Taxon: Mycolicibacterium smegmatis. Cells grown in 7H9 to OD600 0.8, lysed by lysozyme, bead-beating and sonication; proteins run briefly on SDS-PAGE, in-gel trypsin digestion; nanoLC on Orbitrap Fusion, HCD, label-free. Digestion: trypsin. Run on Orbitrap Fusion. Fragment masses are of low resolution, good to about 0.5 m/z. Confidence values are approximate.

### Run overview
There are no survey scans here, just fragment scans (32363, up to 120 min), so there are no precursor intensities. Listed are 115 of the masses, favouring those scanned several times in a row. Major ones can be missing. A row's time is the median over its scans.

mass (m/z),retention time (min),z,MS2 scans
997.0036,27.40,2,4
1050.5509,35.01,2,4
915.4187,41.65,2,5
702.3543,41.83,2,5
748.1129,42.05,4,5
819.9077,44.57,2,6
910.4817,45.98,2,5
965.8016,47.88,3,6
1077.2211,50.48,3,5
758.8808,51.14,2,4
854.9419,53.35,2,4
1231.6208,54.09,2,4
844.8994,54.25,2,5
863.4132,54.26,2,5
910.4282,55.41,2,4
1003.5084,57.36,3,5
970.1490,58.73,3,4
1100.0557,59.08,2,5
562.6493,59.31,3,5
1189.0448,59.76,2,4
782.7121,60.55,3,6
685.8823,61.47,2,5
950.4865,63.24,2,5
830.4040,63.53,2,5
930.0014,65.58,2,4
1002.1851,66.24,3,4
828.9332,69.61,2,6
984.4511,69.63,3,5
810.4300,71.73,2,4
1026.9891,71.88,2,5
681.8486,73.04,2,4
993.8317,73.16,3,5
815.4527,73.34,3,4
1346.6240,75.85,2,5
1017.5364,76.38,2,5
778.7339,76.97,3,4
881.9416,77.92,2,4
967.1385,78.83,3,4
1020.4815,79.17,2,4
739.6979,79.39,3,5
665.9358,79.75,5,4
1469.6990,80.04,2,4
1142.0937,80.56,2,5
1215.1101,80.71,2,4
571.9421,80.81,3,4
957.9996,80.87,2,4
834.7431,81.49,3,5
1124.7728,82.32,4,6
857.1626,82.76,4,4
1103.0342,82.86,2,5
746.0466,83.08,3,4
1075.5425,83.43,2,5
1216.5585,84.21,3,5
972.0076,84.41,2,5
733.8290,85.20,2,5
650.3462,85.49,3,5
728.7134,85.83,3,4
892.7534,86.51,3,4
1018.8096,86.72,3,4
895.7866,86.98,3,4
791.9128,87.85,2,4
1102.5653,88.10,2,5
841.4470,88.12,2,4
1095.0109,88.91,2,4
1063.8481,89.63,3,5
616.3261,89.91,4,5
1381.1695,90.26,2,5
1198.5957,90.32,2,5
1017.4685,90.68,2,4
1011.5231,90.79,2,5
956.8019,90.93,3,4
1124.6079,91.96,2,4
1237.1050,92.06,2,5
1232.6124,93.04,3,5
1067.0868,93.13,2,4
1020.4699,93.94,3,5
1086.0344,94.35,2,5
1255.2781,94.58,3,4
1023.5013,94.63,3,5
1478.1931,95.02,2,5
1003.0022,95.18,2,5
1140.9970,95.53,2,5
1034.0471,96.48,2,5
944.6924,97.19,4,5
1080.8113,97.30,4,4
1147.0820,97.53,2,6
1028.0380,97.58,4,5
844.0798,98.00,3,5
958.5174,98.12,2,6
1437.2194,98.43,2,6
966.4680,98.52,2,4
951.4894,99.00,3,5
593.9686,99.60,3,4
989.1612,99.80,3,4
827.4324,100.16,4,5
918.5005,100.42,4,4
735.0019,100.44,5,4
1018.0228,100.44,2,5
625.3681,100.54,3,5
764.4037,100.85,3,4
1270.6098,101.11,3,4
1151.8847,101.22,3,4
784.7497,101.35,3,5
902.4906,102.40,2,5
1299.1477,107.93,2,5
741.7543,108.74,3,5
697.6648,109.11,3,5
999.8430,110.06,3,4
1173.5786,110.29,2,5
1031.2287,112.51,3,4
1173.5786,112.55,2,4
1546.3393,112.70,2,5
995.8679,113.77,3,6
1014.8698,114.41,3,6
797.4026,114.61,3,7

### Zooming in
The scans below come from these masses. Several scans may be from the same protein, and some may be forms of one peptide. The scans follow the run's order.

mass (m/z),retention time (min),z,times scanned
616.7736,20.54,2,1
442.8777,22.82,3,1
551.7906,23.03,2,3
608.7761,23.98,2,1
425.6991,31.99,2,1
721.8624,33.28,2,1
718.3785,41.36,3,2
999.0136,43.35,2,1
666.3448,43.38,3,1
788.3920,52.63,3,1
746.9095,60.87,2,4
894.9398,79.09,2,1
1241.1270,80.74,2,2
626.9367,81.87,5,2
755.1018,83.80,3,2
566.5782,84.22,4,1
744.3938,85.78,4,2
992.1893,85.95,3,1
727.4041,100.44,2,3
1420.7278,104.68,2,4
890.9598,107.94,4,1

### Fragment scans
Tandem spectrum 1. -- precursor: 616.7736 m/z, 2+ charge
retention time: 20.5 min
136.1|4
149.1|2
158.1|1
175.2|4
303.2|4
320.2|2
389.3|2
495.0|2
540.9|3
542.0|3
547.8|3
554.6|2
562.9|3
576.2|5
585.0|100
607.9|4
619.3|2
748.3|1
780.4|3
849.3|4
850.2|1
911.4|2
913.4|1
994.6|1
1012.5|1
What each peak is: {"175.2": "y1", "320.2": "b2", "780.4": "b6", "911.4": "b7", "303.2": "b2-NH3", "607.9": "precursor-H2O++"}
Plausible peptides:
- YRTETEMM[Oxidation]R, probability 75%
- YRTETEM[Oxidation]MR, probability 15%
Positional isomers that this scan does not fully resolve.
Source protein: Glycine dehydrogenase (decarboxylating) (gcvP, A0QYF7)

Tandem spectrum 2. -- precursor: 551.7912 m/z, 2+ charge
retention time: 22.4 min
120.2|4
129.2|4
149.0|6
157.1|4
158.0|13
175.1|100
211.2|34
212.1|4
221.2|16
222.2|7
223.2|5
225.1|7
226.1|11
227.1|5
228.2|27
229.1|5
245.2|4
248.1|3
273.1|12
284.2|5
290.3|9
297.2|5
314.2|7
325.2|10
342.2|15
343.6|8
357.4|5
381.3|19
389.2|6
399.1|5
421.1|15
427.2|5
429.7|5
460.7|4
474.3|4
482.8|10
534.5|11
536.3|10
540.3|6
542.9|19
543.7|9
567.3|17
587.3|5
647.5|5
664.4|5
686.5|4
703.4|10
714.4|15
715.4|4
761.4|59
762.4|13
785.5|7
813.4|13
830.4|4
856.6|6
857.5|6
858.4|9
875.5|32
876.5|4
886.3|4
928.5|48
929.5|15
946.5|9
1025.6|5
What each peak is: {"175.1": "y1", "290.3": "y2", "389.2": "y3", "536.3": "y4", "664.4": "y5", "761.4": "y6", "381.3": "y6++", "875.5": "y7", "228.2": "b2", "342.2": "b3", "567.3": "b5", "714.4": "b6", "813.4": "b7", "928.5": "b8", "157.1": "y1-H2O", "158.0": "y1-NH3", "273.1": "y2-NH3", "858.4": "y7-NH3", "211.2": "b2-NH3", "325.2": "b3-NH3", "314.2": "a3", "785.5": "a7", "542.9": "precursor-H2O++", "120.2": "imm. F", "715.4": "b6 iso1", "762.4": "y6 iso1", "876.5": "y7 iso1", "929.5": "b8 iso1"}
Plausible peptides:
- ARNPQFVDR, probability 99%
Source protein: Glycine dehydrogenase (decarboxylating) (gcvP, A0QYF7)

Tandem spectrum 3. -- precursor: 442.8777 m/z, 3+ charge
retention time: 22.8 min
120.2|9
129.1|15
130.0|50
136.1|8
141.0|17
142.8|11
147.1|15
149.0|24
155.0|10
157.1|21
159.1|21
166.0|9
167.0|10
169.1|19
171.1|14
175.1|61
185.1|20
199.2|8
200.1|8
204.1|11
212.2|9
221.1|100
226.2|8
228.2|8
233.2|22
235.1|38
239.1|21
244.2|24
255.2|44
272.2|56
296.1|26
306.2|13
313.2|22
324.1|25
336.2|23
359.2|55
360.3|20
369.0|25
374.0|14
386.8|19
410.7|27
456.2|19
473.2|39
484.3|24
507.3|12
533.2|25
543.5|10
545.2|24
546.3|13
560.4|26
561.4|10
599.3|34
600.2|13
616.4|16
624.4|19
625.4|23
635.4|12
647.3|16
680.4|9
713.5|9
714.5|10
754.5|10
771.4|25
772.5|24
What each peak is: {"175.1": "y1", "272.2": "y2", "359.2": "y3", "473.2": "y4", "560.4": "y5", "647.3": "y6", "324.1": "y6++", "199.2": "b2", "336.2": "b3", "680.4": "b6", "255.2": "y2-NH3", "456.2": "y4-NH3", "171.1": "a2", "159.1": "imm. W", "561.4": "y5 iso1"}
Plausible peptides:
- TPHWTGSSNSPR, probability 99%
Source protein: Beta-lactamase (MSMEI_4237, I7FPQ1)

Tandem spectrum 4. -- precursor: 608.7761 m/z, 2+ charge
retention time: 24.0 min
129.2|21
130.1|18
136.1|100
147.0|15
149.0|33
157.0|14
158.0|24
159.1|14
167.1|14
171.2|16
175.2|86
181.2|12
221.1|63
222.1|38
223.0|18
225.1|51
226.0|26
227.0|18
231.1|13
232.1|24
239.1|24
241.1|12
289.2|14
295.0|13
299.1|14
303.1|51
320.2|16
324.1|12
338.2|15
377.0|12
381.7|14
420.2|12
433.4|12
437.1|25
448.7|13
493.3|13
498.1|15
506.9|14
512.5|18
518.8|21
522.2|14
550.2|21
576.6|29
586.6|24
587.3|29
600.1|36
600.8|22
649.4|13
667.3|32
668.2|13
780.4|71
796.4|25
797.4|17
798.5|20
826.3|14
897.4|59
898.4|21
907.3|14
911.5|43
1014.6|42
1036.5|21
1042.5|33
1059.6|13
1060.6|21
What each peak is: {"175.2": "y1", "667.3": "y5", "796.4": "y6", "897.4": "y7", "320.2": "b2", "550.2": "b4", "780.4": "b6", "911.5": "b7", "1042.5": "b8", "289.2": "y2-NH3", "420.2": "y3-NH3", "1036.5": "y8-NH3", "303.1": "b2-NH3", "600.1": "precursor-H2O++", "668.2": "y5 iso1", "898.4": "y7 iso1"}
Plausible peptides:
- YRTETEMMR, probability 99%
Source protein: Glycine dehydrogenase (decarboxylating) (gcvP, A0QYF7)

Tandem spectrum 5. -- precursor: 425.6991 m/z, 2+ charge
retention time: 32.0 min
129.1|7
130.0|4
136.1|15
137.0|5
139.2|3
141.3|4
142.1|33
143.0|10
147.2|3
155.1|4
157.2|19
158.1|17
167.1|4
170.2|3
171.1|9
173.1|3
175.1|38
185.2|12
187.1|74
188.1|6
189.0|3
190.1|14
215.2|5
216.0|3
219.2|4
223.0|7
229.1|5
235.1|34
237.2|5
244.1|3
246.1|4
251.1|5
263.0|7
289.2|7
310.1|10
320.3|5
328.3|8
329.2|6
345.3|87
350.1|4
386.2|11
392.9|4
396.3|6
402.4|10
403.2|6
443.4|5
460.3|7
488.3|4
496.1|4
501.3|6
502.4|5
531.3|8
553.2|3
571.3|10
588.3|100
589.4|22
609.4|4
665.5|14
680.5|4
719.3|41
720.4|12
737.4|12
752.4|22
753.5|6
What each peak is: {"175.1": "y1", "345.3": "y3", "531.3": "y5", "588.3": "y6", "719.3": "y7", "263.0": "b2", "157.2": "y1-H2O", "328.3": "y3-NH3", "571.3": "y6-NH3", "235.1": "a2", "589.4": "y6 iso1", "720.4": "y7 iso1"}
Plausible peptides:
- MMGADGLR, probability 99%
Source protein: Glycine dehydrogenase (decarboxylating) (gcvP, A0QYF7)

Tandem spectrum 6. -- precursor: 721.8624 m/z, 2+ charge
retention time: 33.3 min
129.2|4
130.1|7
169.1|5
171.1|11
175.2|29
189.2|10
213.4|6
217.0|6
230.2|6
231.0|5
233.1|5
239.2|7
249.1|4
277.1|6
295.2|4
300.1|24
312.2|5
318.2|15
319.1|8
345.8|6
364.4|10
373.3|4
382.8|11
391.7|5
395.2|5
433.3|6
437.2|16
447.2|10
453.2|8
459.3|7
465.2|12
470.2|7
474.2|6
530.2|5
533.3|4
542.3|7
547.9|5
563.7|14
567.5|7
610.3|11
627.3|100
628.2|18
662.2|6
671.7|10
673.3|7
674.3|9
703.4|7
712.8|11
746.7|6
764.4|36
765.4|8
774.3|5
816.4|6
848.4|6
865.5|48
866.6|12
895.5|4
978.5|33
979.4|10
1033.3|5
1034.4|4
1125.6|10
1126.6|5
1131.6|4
What each peak is: {"175.2": "y1", "312.2": "y2", "459.3": "y3", "530.2": "y4", "627.3": "y5", "764.4": "y6", "382.8": "y6++", "865.5": "y7", "433.3": "y7++", "978.5": "y8", "1125.6": "y9", "563.7": "y9++", "671.7": "y11++", "189.2": "b2", "318.2": "b3", "465.2": "b4", "816.4": "b7", "1131.6": "b10", "295.2": "y2-NH3", "610.3": "y5-NH3", "848.4": "y7-NH3", "171.1": "b2-H2O", "300.1": "b3-H2O", "447.2": "b4-H2O", "895.5": "b8-H2O", "437.2": "a4", "712.8": "precursor-H2O++", "628.2": "y5 iso1", "765.4": "y6 iso1", "866.6": "y7 iso1", "979.4": "y8 iso1", "1126.6": "y9 iso1"}
Plausible peptides:
- TSEFLTHPAFHR, probability 99%
Source protein: Glycine dehydrogenase (decarboxylating) (gcvP, A0QYF7)

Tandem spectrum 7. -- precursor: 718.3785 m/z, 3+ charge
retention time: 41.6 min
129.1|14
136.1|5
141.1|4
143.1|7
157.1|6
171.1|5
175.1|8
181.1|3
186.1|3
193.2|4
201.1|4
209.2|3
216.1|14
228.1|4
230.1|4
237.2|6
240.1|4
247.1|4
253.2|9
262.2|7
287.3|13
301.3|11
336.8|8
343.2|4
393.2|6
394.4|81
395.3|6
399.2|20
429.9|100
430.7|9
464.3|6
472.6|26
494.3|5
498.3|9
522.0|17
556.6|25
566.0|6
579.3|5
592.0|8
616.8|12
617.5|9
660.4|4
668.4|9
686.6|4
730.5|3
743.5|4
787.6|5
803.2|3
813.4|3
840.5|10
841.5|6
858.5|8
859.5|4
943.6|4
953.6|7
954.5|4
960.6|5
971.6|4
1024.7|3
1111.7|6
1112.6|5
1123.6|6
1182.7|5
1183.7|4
What each peak is: {"262.2": "y2", "399.2": "y3", "498.3": "y4", "668.4": "y6", "840.5": "y8", "393.2": "b3", "464.3": "b4", "301.3": "b5++", "787.6": "b7", "394.4": "b7++", "858.5": "b8", "429.9": "b8++", "971.6": "b9", "522.0": "b10++", "743.5": "b15++", "228.1": "a2", "943.6": "a9", "129.1": "a1 or y1-H2O", "556.6": "y11++ or b11-H2O++", "859.5": "b8 iso1"}
Plausible peptides:
- RVHAHADAIASALGDAVVHDK, probability 99%
Source protein: Glycine dehydrogenase (decarboxylating) (gcvP, A0QYF7)

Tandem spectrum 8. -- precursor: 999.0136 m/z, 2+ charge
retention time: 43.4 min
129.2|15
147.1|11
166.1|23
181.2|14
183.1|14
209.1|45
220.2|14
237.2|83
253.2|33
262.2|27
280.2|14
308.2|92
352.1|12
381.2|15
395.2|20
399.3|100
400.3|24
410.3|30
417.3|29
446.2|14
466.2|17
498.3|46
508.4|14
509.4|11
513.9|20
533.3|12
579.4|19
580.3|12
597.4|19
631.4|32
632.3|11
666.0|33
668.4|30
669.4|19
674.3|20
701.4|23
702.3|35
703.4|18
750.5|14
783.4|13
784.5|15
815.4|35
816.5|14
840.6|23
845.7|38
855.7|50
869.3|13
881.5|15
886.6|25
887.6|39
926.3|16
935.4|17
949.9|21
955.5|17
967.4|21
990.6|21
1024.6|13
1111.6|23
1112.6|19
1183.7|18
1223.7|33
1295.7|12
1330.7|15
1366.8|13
Compared with scan 7, the neutral mass is about 156.10 Da lighter. Shared peaks include scan 7's y2, y3, y4, y6 and y8. Moved by the same mass: scan 7's b3 to 237.2 (b2 here), b4 to 308.2 (b3 here), b7 to 631.4 (b6 here), b8 to 702.3 (b7 here), b9 to 815.4 (b8 here).
What each peak is: {"147.1": "y1", "262.2": "y2", "399.3": "y3", "498.3": "y4", "597.4": "y5", "668.4": "y6", "783.4": "y7", "840.6": "y8", "1024.6": "y10", "1111.6": "y11", "1295.7": "y13", "1366.8": "y14", "845.7": "y17++", "237.2": "b2", "308.2": "b3", "631.4": "b6", "702.3": "b7", "815.4": "b8", "886.6": "b9", "750.5": "b16++", "129.2": "y1-H2O", "381.2": "y3-H2O", "955.5": "b10-H2O", "209.1": "a2", "280.2": "a3", "417.3": "a4", "674.3": "a7", "579.4": "y5-H2O or b12++", "400.3": "y3 iso1", "632.3": "b6 iso1", "703.4": "b7 iso1", "816.5": "b8 iso1", "1112.6": "y11 iso1"}
Plausible peptides:
- VHAHADAIASALGDAVVHDK, probability 99%
Source protein: Glycine dehydrogenase (decarboxylating) (gcvP, A0QYF7)

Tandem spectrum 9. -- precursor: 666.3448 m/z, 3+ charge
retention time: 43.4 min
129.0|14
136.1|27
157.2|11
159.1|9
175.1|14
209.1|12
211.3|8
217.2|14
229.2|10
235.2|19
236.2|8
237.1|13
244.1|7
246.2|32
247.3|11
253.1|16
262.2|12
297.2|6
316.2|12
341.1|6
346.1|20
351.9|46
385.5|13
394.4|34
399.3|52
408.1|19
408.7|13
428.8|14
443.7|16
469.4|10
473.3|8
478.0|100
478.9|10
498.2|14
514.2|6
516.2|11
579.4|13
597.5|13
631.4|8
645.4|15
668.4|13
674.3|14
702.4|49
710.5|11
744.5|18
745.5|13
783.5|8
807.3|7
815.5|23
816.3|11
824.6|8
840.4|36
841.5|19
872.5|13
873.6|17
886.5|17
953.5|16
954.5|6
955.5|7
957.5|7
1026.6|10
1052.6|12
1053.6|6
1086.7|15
Same neutral mass as scan 8, at another charge and at about the same time. Shared peaks include that scan's b8, b9, y2, y3, y5, y6, y7 and y8.
What each peak is: {"262.2": "y2", "399.3": "y3", "597.5": "y5", "668.4": "y6", "783.5": "y7", "840.4": "y8", "953.5": "y9", "237.1": "b2", "516.2": "b5", "631.4": "b6", "316.2": "b6++", "702.4": "b7", "351.9": "b7++", "815.5": "b8", "886.5": "b9", "443.7": "b9++", "244.1": "y2-H2O", "955.5": "b10-H2O", "209.1": "a2", "498.2": "y4 or b5-H2O", "579.4": "b12++ or y5-H2O", "816.3": "b8 iso1", "841.5": "y8 iso1", "954.5": "y9 iso1"}
Plausible peptides:
- VHAHADAIASALGDAVVHDK, probability 99%
Source protein: Glycine dehydrogenase (decarboxylating) (gcvP, A0QYF7)

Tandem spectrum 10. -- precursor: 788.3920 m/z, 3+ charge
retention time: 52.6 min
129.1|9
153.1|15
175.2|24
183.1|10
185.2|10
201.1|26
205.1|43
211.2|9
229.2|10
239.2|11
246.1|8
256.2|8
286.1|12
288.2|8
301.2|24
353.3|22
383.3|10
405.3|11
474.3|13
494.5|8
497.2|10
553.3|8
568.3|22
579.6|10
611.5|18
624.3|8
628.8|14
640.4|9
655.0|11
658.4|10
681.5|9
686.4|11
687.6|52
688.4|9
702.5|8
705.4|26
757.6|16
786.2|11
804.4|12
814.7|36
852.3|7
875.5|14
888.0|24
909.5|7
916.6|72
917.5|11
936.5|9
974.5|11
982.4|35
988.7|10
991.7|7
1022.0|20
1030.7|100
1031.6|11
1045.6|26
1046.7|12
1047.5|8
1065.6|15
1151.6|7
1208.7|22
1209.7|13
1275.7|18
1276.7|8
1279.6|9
What each peak is: {"175.2": "y1", "246.1": "y2", "383.3": "y3", "497.2": "y4", "568.3": "y5", "705.4": "y6", "353.3": "y6++", "804.4": "y7", "875.5": "y8", "988.7": "y9", "1151.6": "y10", "1208.7": "y11", "1279.6": "y12", "640.4": "y12++", "757.6": "y14++", "786.2": "y15++", "814.7": "y16++", "888.0": "y17++", "916.6": "y18++", "611.5": "y18+++", "982.4": "y19++", "1030.7": "y20++", "687.6": "y20+++", "205.1": "b2", "229.2": "y2-NH3", "1209.7": "y11 iso1"}
Plausible peptides:
- FGVPMGFGGPHAGYLAVHANHAR, probability 99%
Source protein: Glycine dehydrogenase (decarboxylating) (gcvP, A0QYF7)

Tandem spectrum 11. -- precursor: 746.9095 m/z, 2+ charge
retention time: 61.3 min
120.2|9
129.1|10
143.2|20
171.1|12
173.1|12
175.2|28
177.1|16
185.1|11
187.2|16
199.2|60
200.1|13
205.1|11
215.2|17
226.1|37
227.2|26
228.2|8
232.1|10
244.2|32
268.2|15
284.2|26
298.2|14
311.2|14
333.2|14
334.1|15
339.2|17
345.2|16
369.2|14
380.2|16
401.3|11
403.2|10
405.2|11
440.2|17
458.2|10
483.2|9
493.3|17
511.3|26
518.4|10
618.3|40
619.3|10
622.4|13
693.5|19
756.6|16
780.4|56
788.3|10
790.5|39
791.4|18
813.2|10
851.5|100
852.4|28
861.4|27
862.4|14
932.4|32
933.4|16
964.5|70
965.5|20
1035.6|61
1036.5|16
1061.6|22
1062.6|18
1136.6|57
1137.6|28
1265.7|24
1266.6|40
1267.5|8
What each peak is: {"175.2": "y1", "345.2": "y3", "622.4": "y5", "693.5": "y6", "780.4": "y7", "851.5": "y8", "964.5": "y9", "1035.6": "y10", "518.4": "y10++", "1136.6": "y11", "143.2": "b2", "244.2": "b3", "458.2": "b5", "226.1": "b3-H2O", "339.2": "b4-H2O", "440.2": "b5-H2O", "511.3": "b6-H2O", "852.4": "y8 iso1", "965.5": "y9 iso1", "1036.5": "y10 iso1", "1137.6": "y11 iso1"}
Plausible peptides:
- AATLTAIASANYVAR, probability 99%
Source protein: Glycine dehydrogenase (decarboxylating) (gcvP, A0QYF7)

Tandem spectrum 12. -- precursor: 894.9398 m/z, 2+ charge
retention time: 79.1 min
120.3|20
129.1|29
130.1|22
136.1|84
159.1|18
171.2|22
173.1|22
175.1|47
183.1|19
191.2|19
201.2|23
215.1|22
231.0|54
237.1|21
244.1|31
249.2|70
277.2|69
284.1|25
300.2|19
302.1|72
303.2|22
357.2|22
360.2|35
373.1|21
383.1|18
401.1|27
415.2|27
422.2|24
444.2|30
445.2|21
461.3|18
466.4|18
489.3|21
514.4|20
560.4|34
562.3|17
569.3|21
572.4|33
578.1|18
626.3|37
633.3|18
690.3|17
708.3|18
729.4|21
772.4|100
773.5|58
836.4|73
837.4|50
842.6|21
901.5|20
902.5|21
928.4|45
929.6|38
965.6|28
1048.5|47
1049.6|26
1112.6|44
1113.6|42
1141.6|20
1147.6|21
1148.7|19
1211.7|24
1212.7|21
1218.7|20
What each peak is: {"422.2": "y4", "569.3": "y5", "626.3": "y6", "836.4": "y8", "965.6": "y9", "1112.6": "y10", "1211.7": "y11", "277.2": "b2", "129.1": "y1-H2O", "360.2": "b3-H2O", "489.3": "b4-H2O", "560.4": "b5-H2O", "249.2": "a2", "837.4": "y8 iso1", "1212.7": "y11 iso1"}
Plausible peptides:
- YLTEAVFEPLGM[Oxidation]STSK, probability 99%
Source protein: Beta-lactamase (MSMEI_4237, I7FPQ1)

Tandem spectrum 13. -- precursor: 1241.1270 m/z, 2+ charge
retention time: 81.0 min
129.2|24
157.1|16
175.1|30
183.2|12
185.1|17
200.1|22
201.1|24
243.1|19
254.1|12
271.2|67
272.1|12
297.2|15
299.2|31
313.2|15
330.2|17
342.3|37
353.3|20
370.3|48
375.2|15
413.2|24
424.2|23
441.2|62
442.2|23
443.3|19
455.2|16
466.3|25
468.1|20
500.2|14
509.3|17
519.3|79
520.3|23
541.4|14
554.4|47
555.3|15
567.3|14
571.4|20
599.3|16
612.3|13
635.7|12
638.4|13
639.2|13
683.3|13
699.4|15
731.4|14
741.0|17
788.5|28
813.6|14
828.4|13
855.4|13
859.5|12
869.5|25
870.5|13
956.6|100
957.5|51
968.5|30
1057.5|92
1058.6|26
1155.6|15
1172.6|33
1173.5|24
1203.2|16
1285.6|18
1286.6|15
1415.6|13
What each peak is: {"175.1": "y1", "375.2": "y3", "519.3": "y5", "731.4": "y7", "788.5": "y8", "859.5": "y9", "956.6": "y10", "1057.5": "y11", "1172.6": "y12", "1285.6": "y13", "271.2": "b3", "370.3": "b4", "441.2": "b5", "554.4": "b6", "683.3": "b7", "869.5": "b9", "968.5": "b10", "157.1": "y1-H2O", "353.3": "b4-NH3", "424.2": "b5-NH3", "342.3": "a4", "413.2": "a5", "442.2": "b5 iso1", "520.3": "y5 iso1", "555.3": "b6 iso1", "870.5": "b9 iso1", "957.5": "y10 iso1", "1058.6": "y11 iso1", "1173.5": "y12 iso1", "1286.6": "y13 iso1"}
Plausible peptides:
- AAQVAIEEGVVELDTPAGPDGSTVR, probability 99%
Source protein: Beta-lactamase (MSMEI_4237, I7FPQ1)

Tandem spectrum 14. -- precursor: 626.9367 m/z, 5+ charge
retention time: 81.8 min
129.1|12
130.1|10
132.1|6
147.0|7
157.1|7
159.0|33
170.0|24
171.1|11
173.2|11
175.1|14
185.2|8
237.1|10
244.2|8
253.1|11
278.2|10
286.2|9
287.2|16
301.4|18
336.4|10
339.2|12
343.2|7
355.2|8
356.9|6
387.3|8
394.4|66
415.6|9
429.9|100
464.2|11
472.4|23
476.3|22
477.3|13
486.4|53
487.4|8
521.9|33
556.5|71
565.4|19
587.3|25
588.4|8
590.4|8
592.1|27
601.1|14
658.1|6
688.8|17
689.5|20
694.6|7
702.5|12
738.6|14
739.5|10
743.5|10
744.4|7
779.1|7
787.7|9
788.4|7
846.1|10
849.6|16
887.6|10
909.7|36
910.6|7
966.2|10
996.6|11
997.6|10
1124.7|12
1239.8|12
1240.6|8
Compared with scan 7, this peptide measures about 977.53 Da heavier. Shared peaks include that scan's b4, b5++, b7++, b8++, b10++ and b15++. Moved by the same mass: that scan's y2 to 1239.8 (y10 here).
What each peak is: {"175.1": "y1", "387.3": "y3", "486.4": "y4", "587.3": "y5", "702.5": "y6", "849.6": "y7", "996.6": "y8", "1124.7": "y9", "1239.8": "y10", "738.6": "y12++", "788.4": "y13++", "909.7": "y16++", "966.2": "y17++", "464.2": "b4", "301.4": "b5++", "394.4": "b7++", "429.9": "b8++", "521.9": "b10++", "565.4": "b11++", "743.5": "b15++", "779.1": "b16++", "157.1": "y1-H2O", "487.4": "y4 iso1", "588.4": "y5 iso1", "1240.6": "y10 iso1"}
Plausible peptides:
- RVHAHADAIASALGDAVVHDKFFDTVLVR, probability 99%
Source protein: Glycine dehydrogenase (decarboxylating) (gcvP, A0QYF7)

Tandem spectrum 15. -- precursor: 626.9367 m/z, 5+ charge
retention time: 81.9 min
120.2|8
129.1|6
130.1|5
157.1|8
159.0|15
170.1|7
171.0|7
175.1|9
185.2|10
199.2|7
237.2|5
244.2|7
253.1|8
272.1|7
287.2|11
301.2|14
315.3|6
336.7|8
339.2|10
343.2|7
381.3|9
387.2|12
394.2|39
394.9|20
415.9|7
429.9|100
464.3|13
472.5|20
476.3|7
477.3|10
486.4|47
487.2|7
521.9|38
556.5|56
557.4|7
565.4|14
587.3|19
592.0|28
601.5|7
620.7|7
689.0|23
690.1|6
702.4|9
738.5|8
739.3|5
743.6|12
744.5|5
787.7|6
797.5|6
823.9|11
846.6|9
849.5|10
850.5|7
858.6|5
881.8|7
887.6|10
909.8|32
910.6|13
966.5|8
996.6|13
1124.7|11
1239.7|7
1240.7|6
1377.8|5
Same precursor as scan 14 and at about the same time. The peaks in common include that scan's y5, y6, y7, y8, y9, y10, y12++ and y16++.
What each peak is: {"175.1": "y1", "387.2": "y3", "587.3": "y5", "702.4": "y6", "849.5": "y7", "996.6": "y8", "1124.7": "y9", "1239.7": "y10", "689.0": "y11++", "738.5": "y12++", "823.9": "y14++", "909.8": "y16++", "464.3": "b4", "301.2": "b5++", "336.7": "b6++", "394.2": "b7++", "858.6": "b8", "429.9": "b8++", "521.9": "b10++", "565.4": "b11++", "743.6": "b15++", "157.1": "y1-H2O", "556.5": "b11-H2O++", "129.1": "a1", "486.4": "y4 or b9++", "120.2": "imm. F", "850.5": "y7 iso1", "1240.7": "y10 iso1"}
Plausible peptides:
- RVHAHADAIASALGDAVVHDKFFDTVLVR, probability 99%
Source protein: Glycine dehydrogenase (decarboxylating) (gcvP, A0QYF7)

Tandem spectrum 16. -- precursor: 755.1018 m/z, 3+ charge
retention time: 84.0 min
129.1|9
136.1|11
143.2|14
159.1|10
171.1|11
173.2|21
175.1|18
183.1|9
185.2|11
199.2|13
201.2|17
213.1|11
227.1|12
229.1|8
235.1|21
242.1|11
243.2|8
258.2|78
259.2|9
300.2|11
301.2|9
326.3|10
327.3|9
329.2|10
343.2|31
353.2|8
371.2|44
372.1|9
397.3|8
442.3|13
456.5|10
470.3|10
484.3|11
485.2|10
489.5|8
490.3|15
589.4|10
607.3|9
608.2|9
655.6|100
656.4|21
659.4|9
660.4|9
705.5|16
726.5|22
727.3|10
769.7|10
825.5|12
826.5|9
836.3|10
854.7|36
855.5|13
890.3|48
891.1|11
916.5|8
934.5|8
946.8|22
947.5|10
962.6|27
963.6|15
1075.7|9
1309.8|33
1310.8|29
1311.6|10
What each peak is: {"175.1": "y1", "343.2": "y3", "490.3": "y4", "589.4": "y5", "726.5": "y6", "825.5": "y7", "962.6": "y8", "1075.7": "y9", "1309.8": "y11", "655.6": "y11++", "769.7": "y13++", "854.7": "y15++", "890.3": "y16++", "946.8": "y17++", "258.2": "b3", "371.2": "b4", "484.3": "b5", "229.1": "y2-NH3", "326.3": "y3-NH3", "353.2": "b4-H2O", "372.1": "b4 iso1", "727.3": "y6 iso1", "963.6": "y8 iso1", "1310.8": "y11 iso1"}
Plausible peptides:
- SGLIIAGLEVPHLHVHVFPAR via the M+1 peak, probability 90%
Source protein: HIT family protein (MSMEG_5871, A0R4K9)

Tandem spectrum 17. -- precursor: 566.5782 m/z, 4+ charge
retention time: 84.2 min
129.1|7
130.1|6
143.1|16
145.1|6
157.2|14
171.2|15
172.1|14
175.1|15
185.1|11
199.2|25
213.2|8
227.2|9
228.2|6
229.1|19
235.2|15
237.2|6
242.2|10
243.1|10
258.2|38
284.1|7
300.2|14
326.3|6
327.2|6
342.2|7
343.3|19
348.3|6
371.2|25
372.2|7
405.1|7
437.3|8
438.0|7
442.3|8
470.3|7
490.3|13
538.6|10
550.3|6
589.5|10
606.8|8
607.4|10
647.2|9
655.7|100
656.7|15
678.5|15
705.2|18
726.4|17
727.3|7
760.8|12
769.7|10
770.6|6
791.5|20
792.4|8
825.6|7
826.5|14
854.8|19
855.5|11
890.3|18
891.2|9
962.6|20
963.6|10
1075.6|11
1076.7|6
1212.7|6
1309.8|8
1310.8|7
What each peak is: {"175.1": "y1", "343.3": "y3", "490.3": "y4", "726.4": "y6", "825.6": "y7", "962.6": "y8", "1075.6": "y9", "538.6": "y9++", "1212.7": "y10", "606.8": "y10++", "405.1": "y10+++", "1309.8": "y11", "655.7": "y11++", "437.3": "y11+++", "705.2": "y12++", "470.3": "y12+++", "769.7": "y13++", "854.8": "y15++", "890.3": "y16++", "145.1": "b2", "258.2": "b3", "371.2": "b4", "157.2": "y1-H2O", "229.1": "y2-NH3", "326.3": "y3-NH3", "372.2": "b4 iso1", "727.3": "y6 iso1", "963.6": "y8 iso1", "1076.7": "y9 iso1", "1310.8": "y11 iso1"}
Plausible peptides:
- SGLIIAGLEVPHLHVHVFPAR via the M+1 peak, probability 90%
Source protein: HIT family protein (MSMEG_5871, A0R4K9)

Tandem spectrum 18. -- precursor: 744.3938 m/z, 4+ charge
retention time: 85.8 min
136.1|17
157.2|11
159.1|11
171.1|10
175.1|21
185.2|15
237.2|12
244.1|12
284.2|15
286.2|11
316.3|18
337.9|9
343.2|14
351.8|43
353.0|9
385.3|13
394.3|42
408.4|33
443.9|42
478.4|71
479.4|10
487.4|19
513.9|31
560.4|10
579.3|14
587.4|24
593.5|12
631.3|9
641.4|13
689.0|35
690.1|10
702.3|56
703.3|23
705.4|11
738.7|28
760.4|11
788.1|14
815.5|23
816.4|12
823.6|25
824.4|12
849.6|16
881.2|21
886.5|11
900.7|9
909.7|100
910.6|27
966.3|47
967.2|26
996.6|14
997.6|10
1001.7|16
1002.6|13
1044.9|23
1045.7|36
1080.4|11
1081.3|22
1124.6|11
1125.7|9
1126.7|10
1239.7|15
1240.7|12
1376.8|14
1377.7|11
Compared with scan 14, the neutral mass is about 156.10 Da lighter. Shared peaks include scan 14's y7, y8, y9, y10, y12++, y13++, y16++ and y17++. Shifted by that mass, divided by the ion's charge: that scan's b7++ to 316.3 (b6++ here), b11++ to 487.4 (b10++ here).
What each peak is: {"175.1": "y1", "587.4": "y5", "849.6": "y7", "996.6": "y8", "1124.6": "y9", "1239.7": "y10", "1376.8": "y11", "689.0": "y11++", "738.7": "y12++", "788.1": "y13++", "823.6": "y14++", "881.2": "y15++", "909.7": "y16++", "966.3": "y17++", "1001.7": "y18++", "1080.4": "y20++", "237.2": "b2", "631.3": "b6", "316.3": "b6++", "815.5": "b8", "408.4": "b8++", "886.5": "b9", "487.4": "b10++", "351.8": "b7++ or y6++", "443.9": "b9++ or b14+++", "579.3": "b12++ or b18+++", "702.3": "b7 or y6", "816.4": "b8 iso1", "997.6": "y8 iso1", "1125.7": "y9 iso1", "1240.7": "y10 iso1", "1377.7": "y11 iso1"}
Plausible peptides:
- VHAHADAIASALGDAVVHDKFFDTVLVR, probability 99%
Source protein: Glycine dehydrogenase (decarboxylating) (gcvP, A0QYF7)

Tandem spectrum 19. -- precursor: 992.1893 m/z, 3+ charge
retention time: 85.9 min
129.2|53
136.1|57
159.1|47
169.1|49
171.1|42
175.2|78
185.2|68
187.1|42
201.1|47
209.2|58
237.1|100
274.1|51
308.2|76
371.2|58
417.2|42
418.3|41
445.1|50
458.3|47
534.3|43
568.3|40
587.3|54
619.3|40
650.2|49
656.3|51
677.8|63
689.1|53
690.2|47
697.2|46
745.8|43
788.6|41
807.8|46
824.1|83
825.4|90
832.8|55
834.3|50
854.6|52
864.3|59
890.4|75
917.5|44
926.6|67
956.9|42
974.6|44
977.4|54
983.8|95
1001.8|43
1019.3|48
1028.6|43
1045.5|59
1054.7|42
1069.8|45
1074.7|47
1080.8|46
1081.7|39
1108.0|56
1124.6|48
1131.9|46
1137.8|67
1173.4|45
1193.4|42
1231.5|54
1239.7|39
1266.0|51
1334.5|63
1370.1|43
The same neutral mass as scan 18, at another charge and at about the same time. Shared peaks include that scan's b2, y1, y5, y9, y10, y18++ and y20++.
What each peak is: {"175.2": "y1", "274.1": "y2", "587.3": "y5", "1124.6": "y9", "1239.7": "y10", "1001.8": "y18++", "1045.5": "y19++", "697.2": "y19+++", "1080.8": "y20++", "1266.0": "y24++", "1334.5": "y25++", "1370.1": "y26++", "237.1": "b2", "308.2": "b3", "445.1": "b4", "209.2": "a2"}
Plausible peptides:
- VHAHADAIASALGDAVVHDKFFDTVLVR, probability 90%
Source protein: Glycine dehydrogenase (decarboxylating) (gcvP, A0QYF7)

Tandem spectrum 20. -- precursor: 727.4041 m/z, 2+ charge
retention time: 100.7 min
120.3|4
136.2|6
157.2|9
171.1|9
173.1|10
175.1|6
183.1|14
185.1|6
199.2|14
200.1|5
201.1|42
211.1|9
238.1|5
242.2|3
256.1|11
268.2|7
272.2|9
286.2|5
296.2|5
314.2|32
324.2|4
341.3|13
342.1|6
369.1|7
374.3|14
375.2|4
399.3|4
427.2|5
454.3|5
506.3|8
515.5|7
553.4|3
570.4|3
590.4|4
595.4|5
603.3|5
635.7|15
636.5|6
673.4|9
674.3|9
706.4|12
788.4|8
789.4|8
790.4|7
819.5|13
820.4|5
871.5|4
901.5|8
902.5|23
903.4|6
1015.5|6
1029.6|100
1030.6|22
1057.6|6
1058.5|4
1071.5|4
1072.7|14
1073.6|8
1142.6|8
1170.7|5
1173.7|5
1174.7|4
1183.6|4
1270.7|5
What each peak is: {"175.1": "y1", "374.3": "y4", "673.4": "y7", "788.4": "y8", "901.5": "y9", "1071.5": "y11", "635.7": "y13++", "185.1": "b2", "553.4": "b6", "286.2": "y3-NH3", "157.2": "a2 or y1-H2O", "375.2": "y4 iso1"}
Plausible peptides:
- ALPTGILDALDAAGR, probability 90%
Source protein: Glycine dehydrogenase (decarboxylating) (gcvP, A0QYF7)

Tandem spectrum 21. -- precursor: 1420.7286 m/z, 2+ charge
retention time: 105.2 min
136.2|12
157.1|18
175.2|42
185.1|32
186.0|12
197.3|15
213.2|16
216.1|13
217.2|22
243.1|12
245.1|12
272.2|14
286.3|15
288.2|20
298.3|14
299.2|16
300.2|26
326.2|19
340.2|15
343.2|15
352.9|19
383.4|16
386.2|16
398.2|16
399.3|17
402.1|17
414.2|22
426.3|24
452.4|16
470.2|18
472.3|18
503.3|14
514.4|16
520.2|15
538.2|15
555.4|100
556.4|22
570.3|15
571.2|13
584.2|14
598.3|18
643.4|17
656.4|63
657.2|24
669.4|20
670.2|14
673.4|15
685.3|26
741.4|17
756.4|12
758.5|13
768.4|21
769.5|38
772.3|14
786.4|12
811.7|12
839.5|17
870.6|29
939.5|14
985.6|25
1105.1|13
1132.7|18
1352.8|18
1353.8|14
What each peak is: {"175.2": "y1", "288.2": "y2", "555.4": "y5", "656.4": "y6", "769.5": "y7", "870.6": "y8", "985.6": "y9", "1132.7": "y10", "1352.8": "y12", "185.1": "b2", "472.3": "b5", "786.4": "b8", "669.4": "b7-H2O", "768.4": "b8-H2O", "839.5": "b9-H2O", "939.5": "b10-NH3", "343.2": "a4", "157.1": "a2 or y1-H2O", "136.2": "imm. Y", "556.4": "y5 iso1", "1353.8": "y12 iso1"}
Plausible peptides:
- ALADTNTVAVSM[Oxidation]IGQGYFDTLTPAVLR, probability 90%
Source protein: Glycine dehydrogenase (decarboxylating) (gcvP, A0QYF7)

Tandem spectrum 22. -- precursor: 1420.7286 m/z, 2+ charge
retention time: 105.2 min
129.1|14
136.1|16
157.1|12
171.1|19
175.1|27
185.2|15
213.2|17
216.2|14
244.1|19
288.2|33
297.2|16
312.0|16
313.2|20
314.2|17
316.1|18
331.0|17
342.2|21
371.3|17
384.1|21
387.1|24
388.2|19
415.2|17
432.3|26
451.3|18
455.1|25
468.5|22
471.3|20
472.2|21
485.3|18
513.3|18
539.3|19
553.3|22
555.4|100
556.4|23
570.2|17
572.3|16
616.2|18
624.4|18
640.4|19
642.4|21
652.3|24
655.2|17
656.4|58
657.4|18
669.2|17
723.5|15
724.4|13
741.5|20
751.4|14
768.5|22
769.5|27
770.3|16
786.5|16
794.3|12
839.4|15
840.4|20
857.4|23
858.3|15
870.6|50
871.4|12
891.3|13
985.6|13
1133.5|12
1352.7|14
Same precursor as scan 21 and at about the same time. Shared peaks include scan 21's y1, y2, y5, y6, y7, y8, y9 and y12.
What each peak is: {"175.1": "y1", "288.2": "y2", "555.4": "y5", "656.4": "y6", "769.5": "y7", "870.6": "y8", "985.6": "y9", "1352.7": "y12", "185.2": "b2", "371.3": "b4", "472.2": "b5", "786.5": "b8", "857.4": "b9", "669.2": "b7-H2O", "768.5": "b8-H2O", "839.4": "b9-H2O", "840.4": "b9-NH3", "157.1": "a2 or y1-H2O", "136.1": "imm. Y", "556.4": "y5 iso1", "657.4": "y6 iso1", "858.3": "b9 iso1", "871.4": "y8 iso1"}
Plausible peptides:
- ALADTNTVAVSM[Oxidation]IGQGYFDTLTPAVLR, probability 99%
Source protein: Glycine dehydrogenase (decarboxylating) (gcvP, A0QYF7)

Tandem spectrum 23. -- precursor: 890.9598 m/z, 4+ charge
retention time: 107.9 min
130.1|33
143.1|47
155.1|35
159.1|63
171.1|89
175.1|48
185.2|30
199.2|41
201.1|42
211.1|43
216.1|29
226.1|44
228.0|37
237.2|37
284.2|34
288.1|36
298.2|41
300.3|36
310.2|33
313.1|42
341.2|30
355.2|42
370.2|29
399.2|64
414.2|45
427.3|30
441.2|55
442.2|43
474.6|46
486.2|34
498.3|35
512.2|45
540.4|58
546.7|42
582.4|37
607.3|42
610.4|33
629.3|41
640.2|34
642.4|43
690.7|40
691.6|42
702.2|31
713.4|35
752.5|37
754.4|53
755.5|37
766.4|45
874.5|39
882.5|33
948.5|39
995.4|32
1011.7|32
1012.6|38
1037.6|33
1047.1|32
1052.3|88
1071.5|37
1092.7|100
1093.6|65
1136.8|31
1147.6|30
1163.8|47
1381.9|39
What each peak is: {"175.1": "y1", "441.2": "y3", "512.2": "y4", "640.2": "y5", "882.5": "y7", "995.4": "y8", "1092.7": "y9", "1052.3": "y20++", "171.1": "b2", "143.1": "a2", "159.1": "imm. W", "1093.6": "y9 iso1"}
Plausible peptides:
- GLPDGEFFGVVVQLPGASGAVVDWAPLIEQAHER, probability 90%
Source protein: Glycine dehydrogenase (decarboxylating) (gcvP, A0QYF7)

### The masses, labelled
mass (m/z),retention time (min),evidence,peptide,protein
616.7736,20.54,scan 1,YRTETEMM[Oxidation]R (site uncertain),gcvP
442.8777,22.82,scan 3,TPHWTGSSNSPR,Beta-lactamase (I7FPQ1)
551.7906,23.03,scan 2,ARNPQFVDR,gcvP
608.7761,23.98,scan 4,YRTETEMMR,gcvP
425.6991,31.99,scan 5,MMGADGLR,gcvP
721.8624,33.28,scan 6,TSEFLTHPAFHR,gcvP
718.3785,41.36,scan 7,RVHAHADAIASALGDAVVHDK,gcvP
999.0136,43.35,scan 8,VHAHADAIASALGDAVVHDK,gcvP
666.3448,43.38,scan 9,VHAHADAIASALGDAVVHDK,gcvP
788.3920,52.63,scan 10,FGVPMGFGGPHAGYLAVHANHAR,gcvP
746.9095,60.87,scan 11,AATLTAIASANYVAR,gcvP
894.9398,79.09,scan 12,YLTEAVFEPLGM[Oxidation]STSK,Beta-lactamase (I7FPQ1)
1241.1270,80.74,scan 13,AAQVAIEEGVVELDTPAGPDGSTVR,Beta-lactamase (I7FPQ1)
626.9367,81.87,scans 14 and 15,RVHAHADAIASALGDAVVHDKFFDTVLVR,gcvP
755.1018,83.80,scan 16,SGLIIAGLEVPHLHVHVFPAR via the M+1 peak,HIT family protein (A0R4K9)
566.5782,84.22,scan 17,SGLIIAGLEVPHLHVHVFPAR via the M+1 peak,HIT family protein (A0R4K9)
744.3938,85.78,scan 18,VHAHADAIASALGDAVVHDKFFDTVLVR,gcvP
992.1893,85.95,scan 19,VHAHADAIASALGDAVVHDKFFDTVLVR,gcvP
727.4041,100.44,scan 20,ALPTGILDALDAAGR,gcvP
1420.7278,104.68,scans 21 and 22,ALADTNTVAVSM[Oxidation]IGQGYFDTLTPAVLR,gcvP
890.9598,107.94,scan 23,GLPDGEFFGVVVQLPGASGAVVDWAPLIEQAHER,gcvP

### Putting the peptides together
- Scans 1, 2, 4, 5, 6, 7, 8, 9, 10, 11, 14, 15, 18, 19, 20, 21, 22 and 23: 13 peptides of Glycine dehydrogenase (decarboxylating) (gcvP, A0QYF7). These scans cover residues 7-15, 43-57, 79-105, 211-244, 278-300, 368-396, 459-479 and 758-780 of its 946 residues.
- Scans 3, 12 and 13: 3 peptides of Beta-lactamase (MSMEI_4237, I7FPQ1). These scans cover residues 52-76, 125-140 and 214-225 of its 277 residues.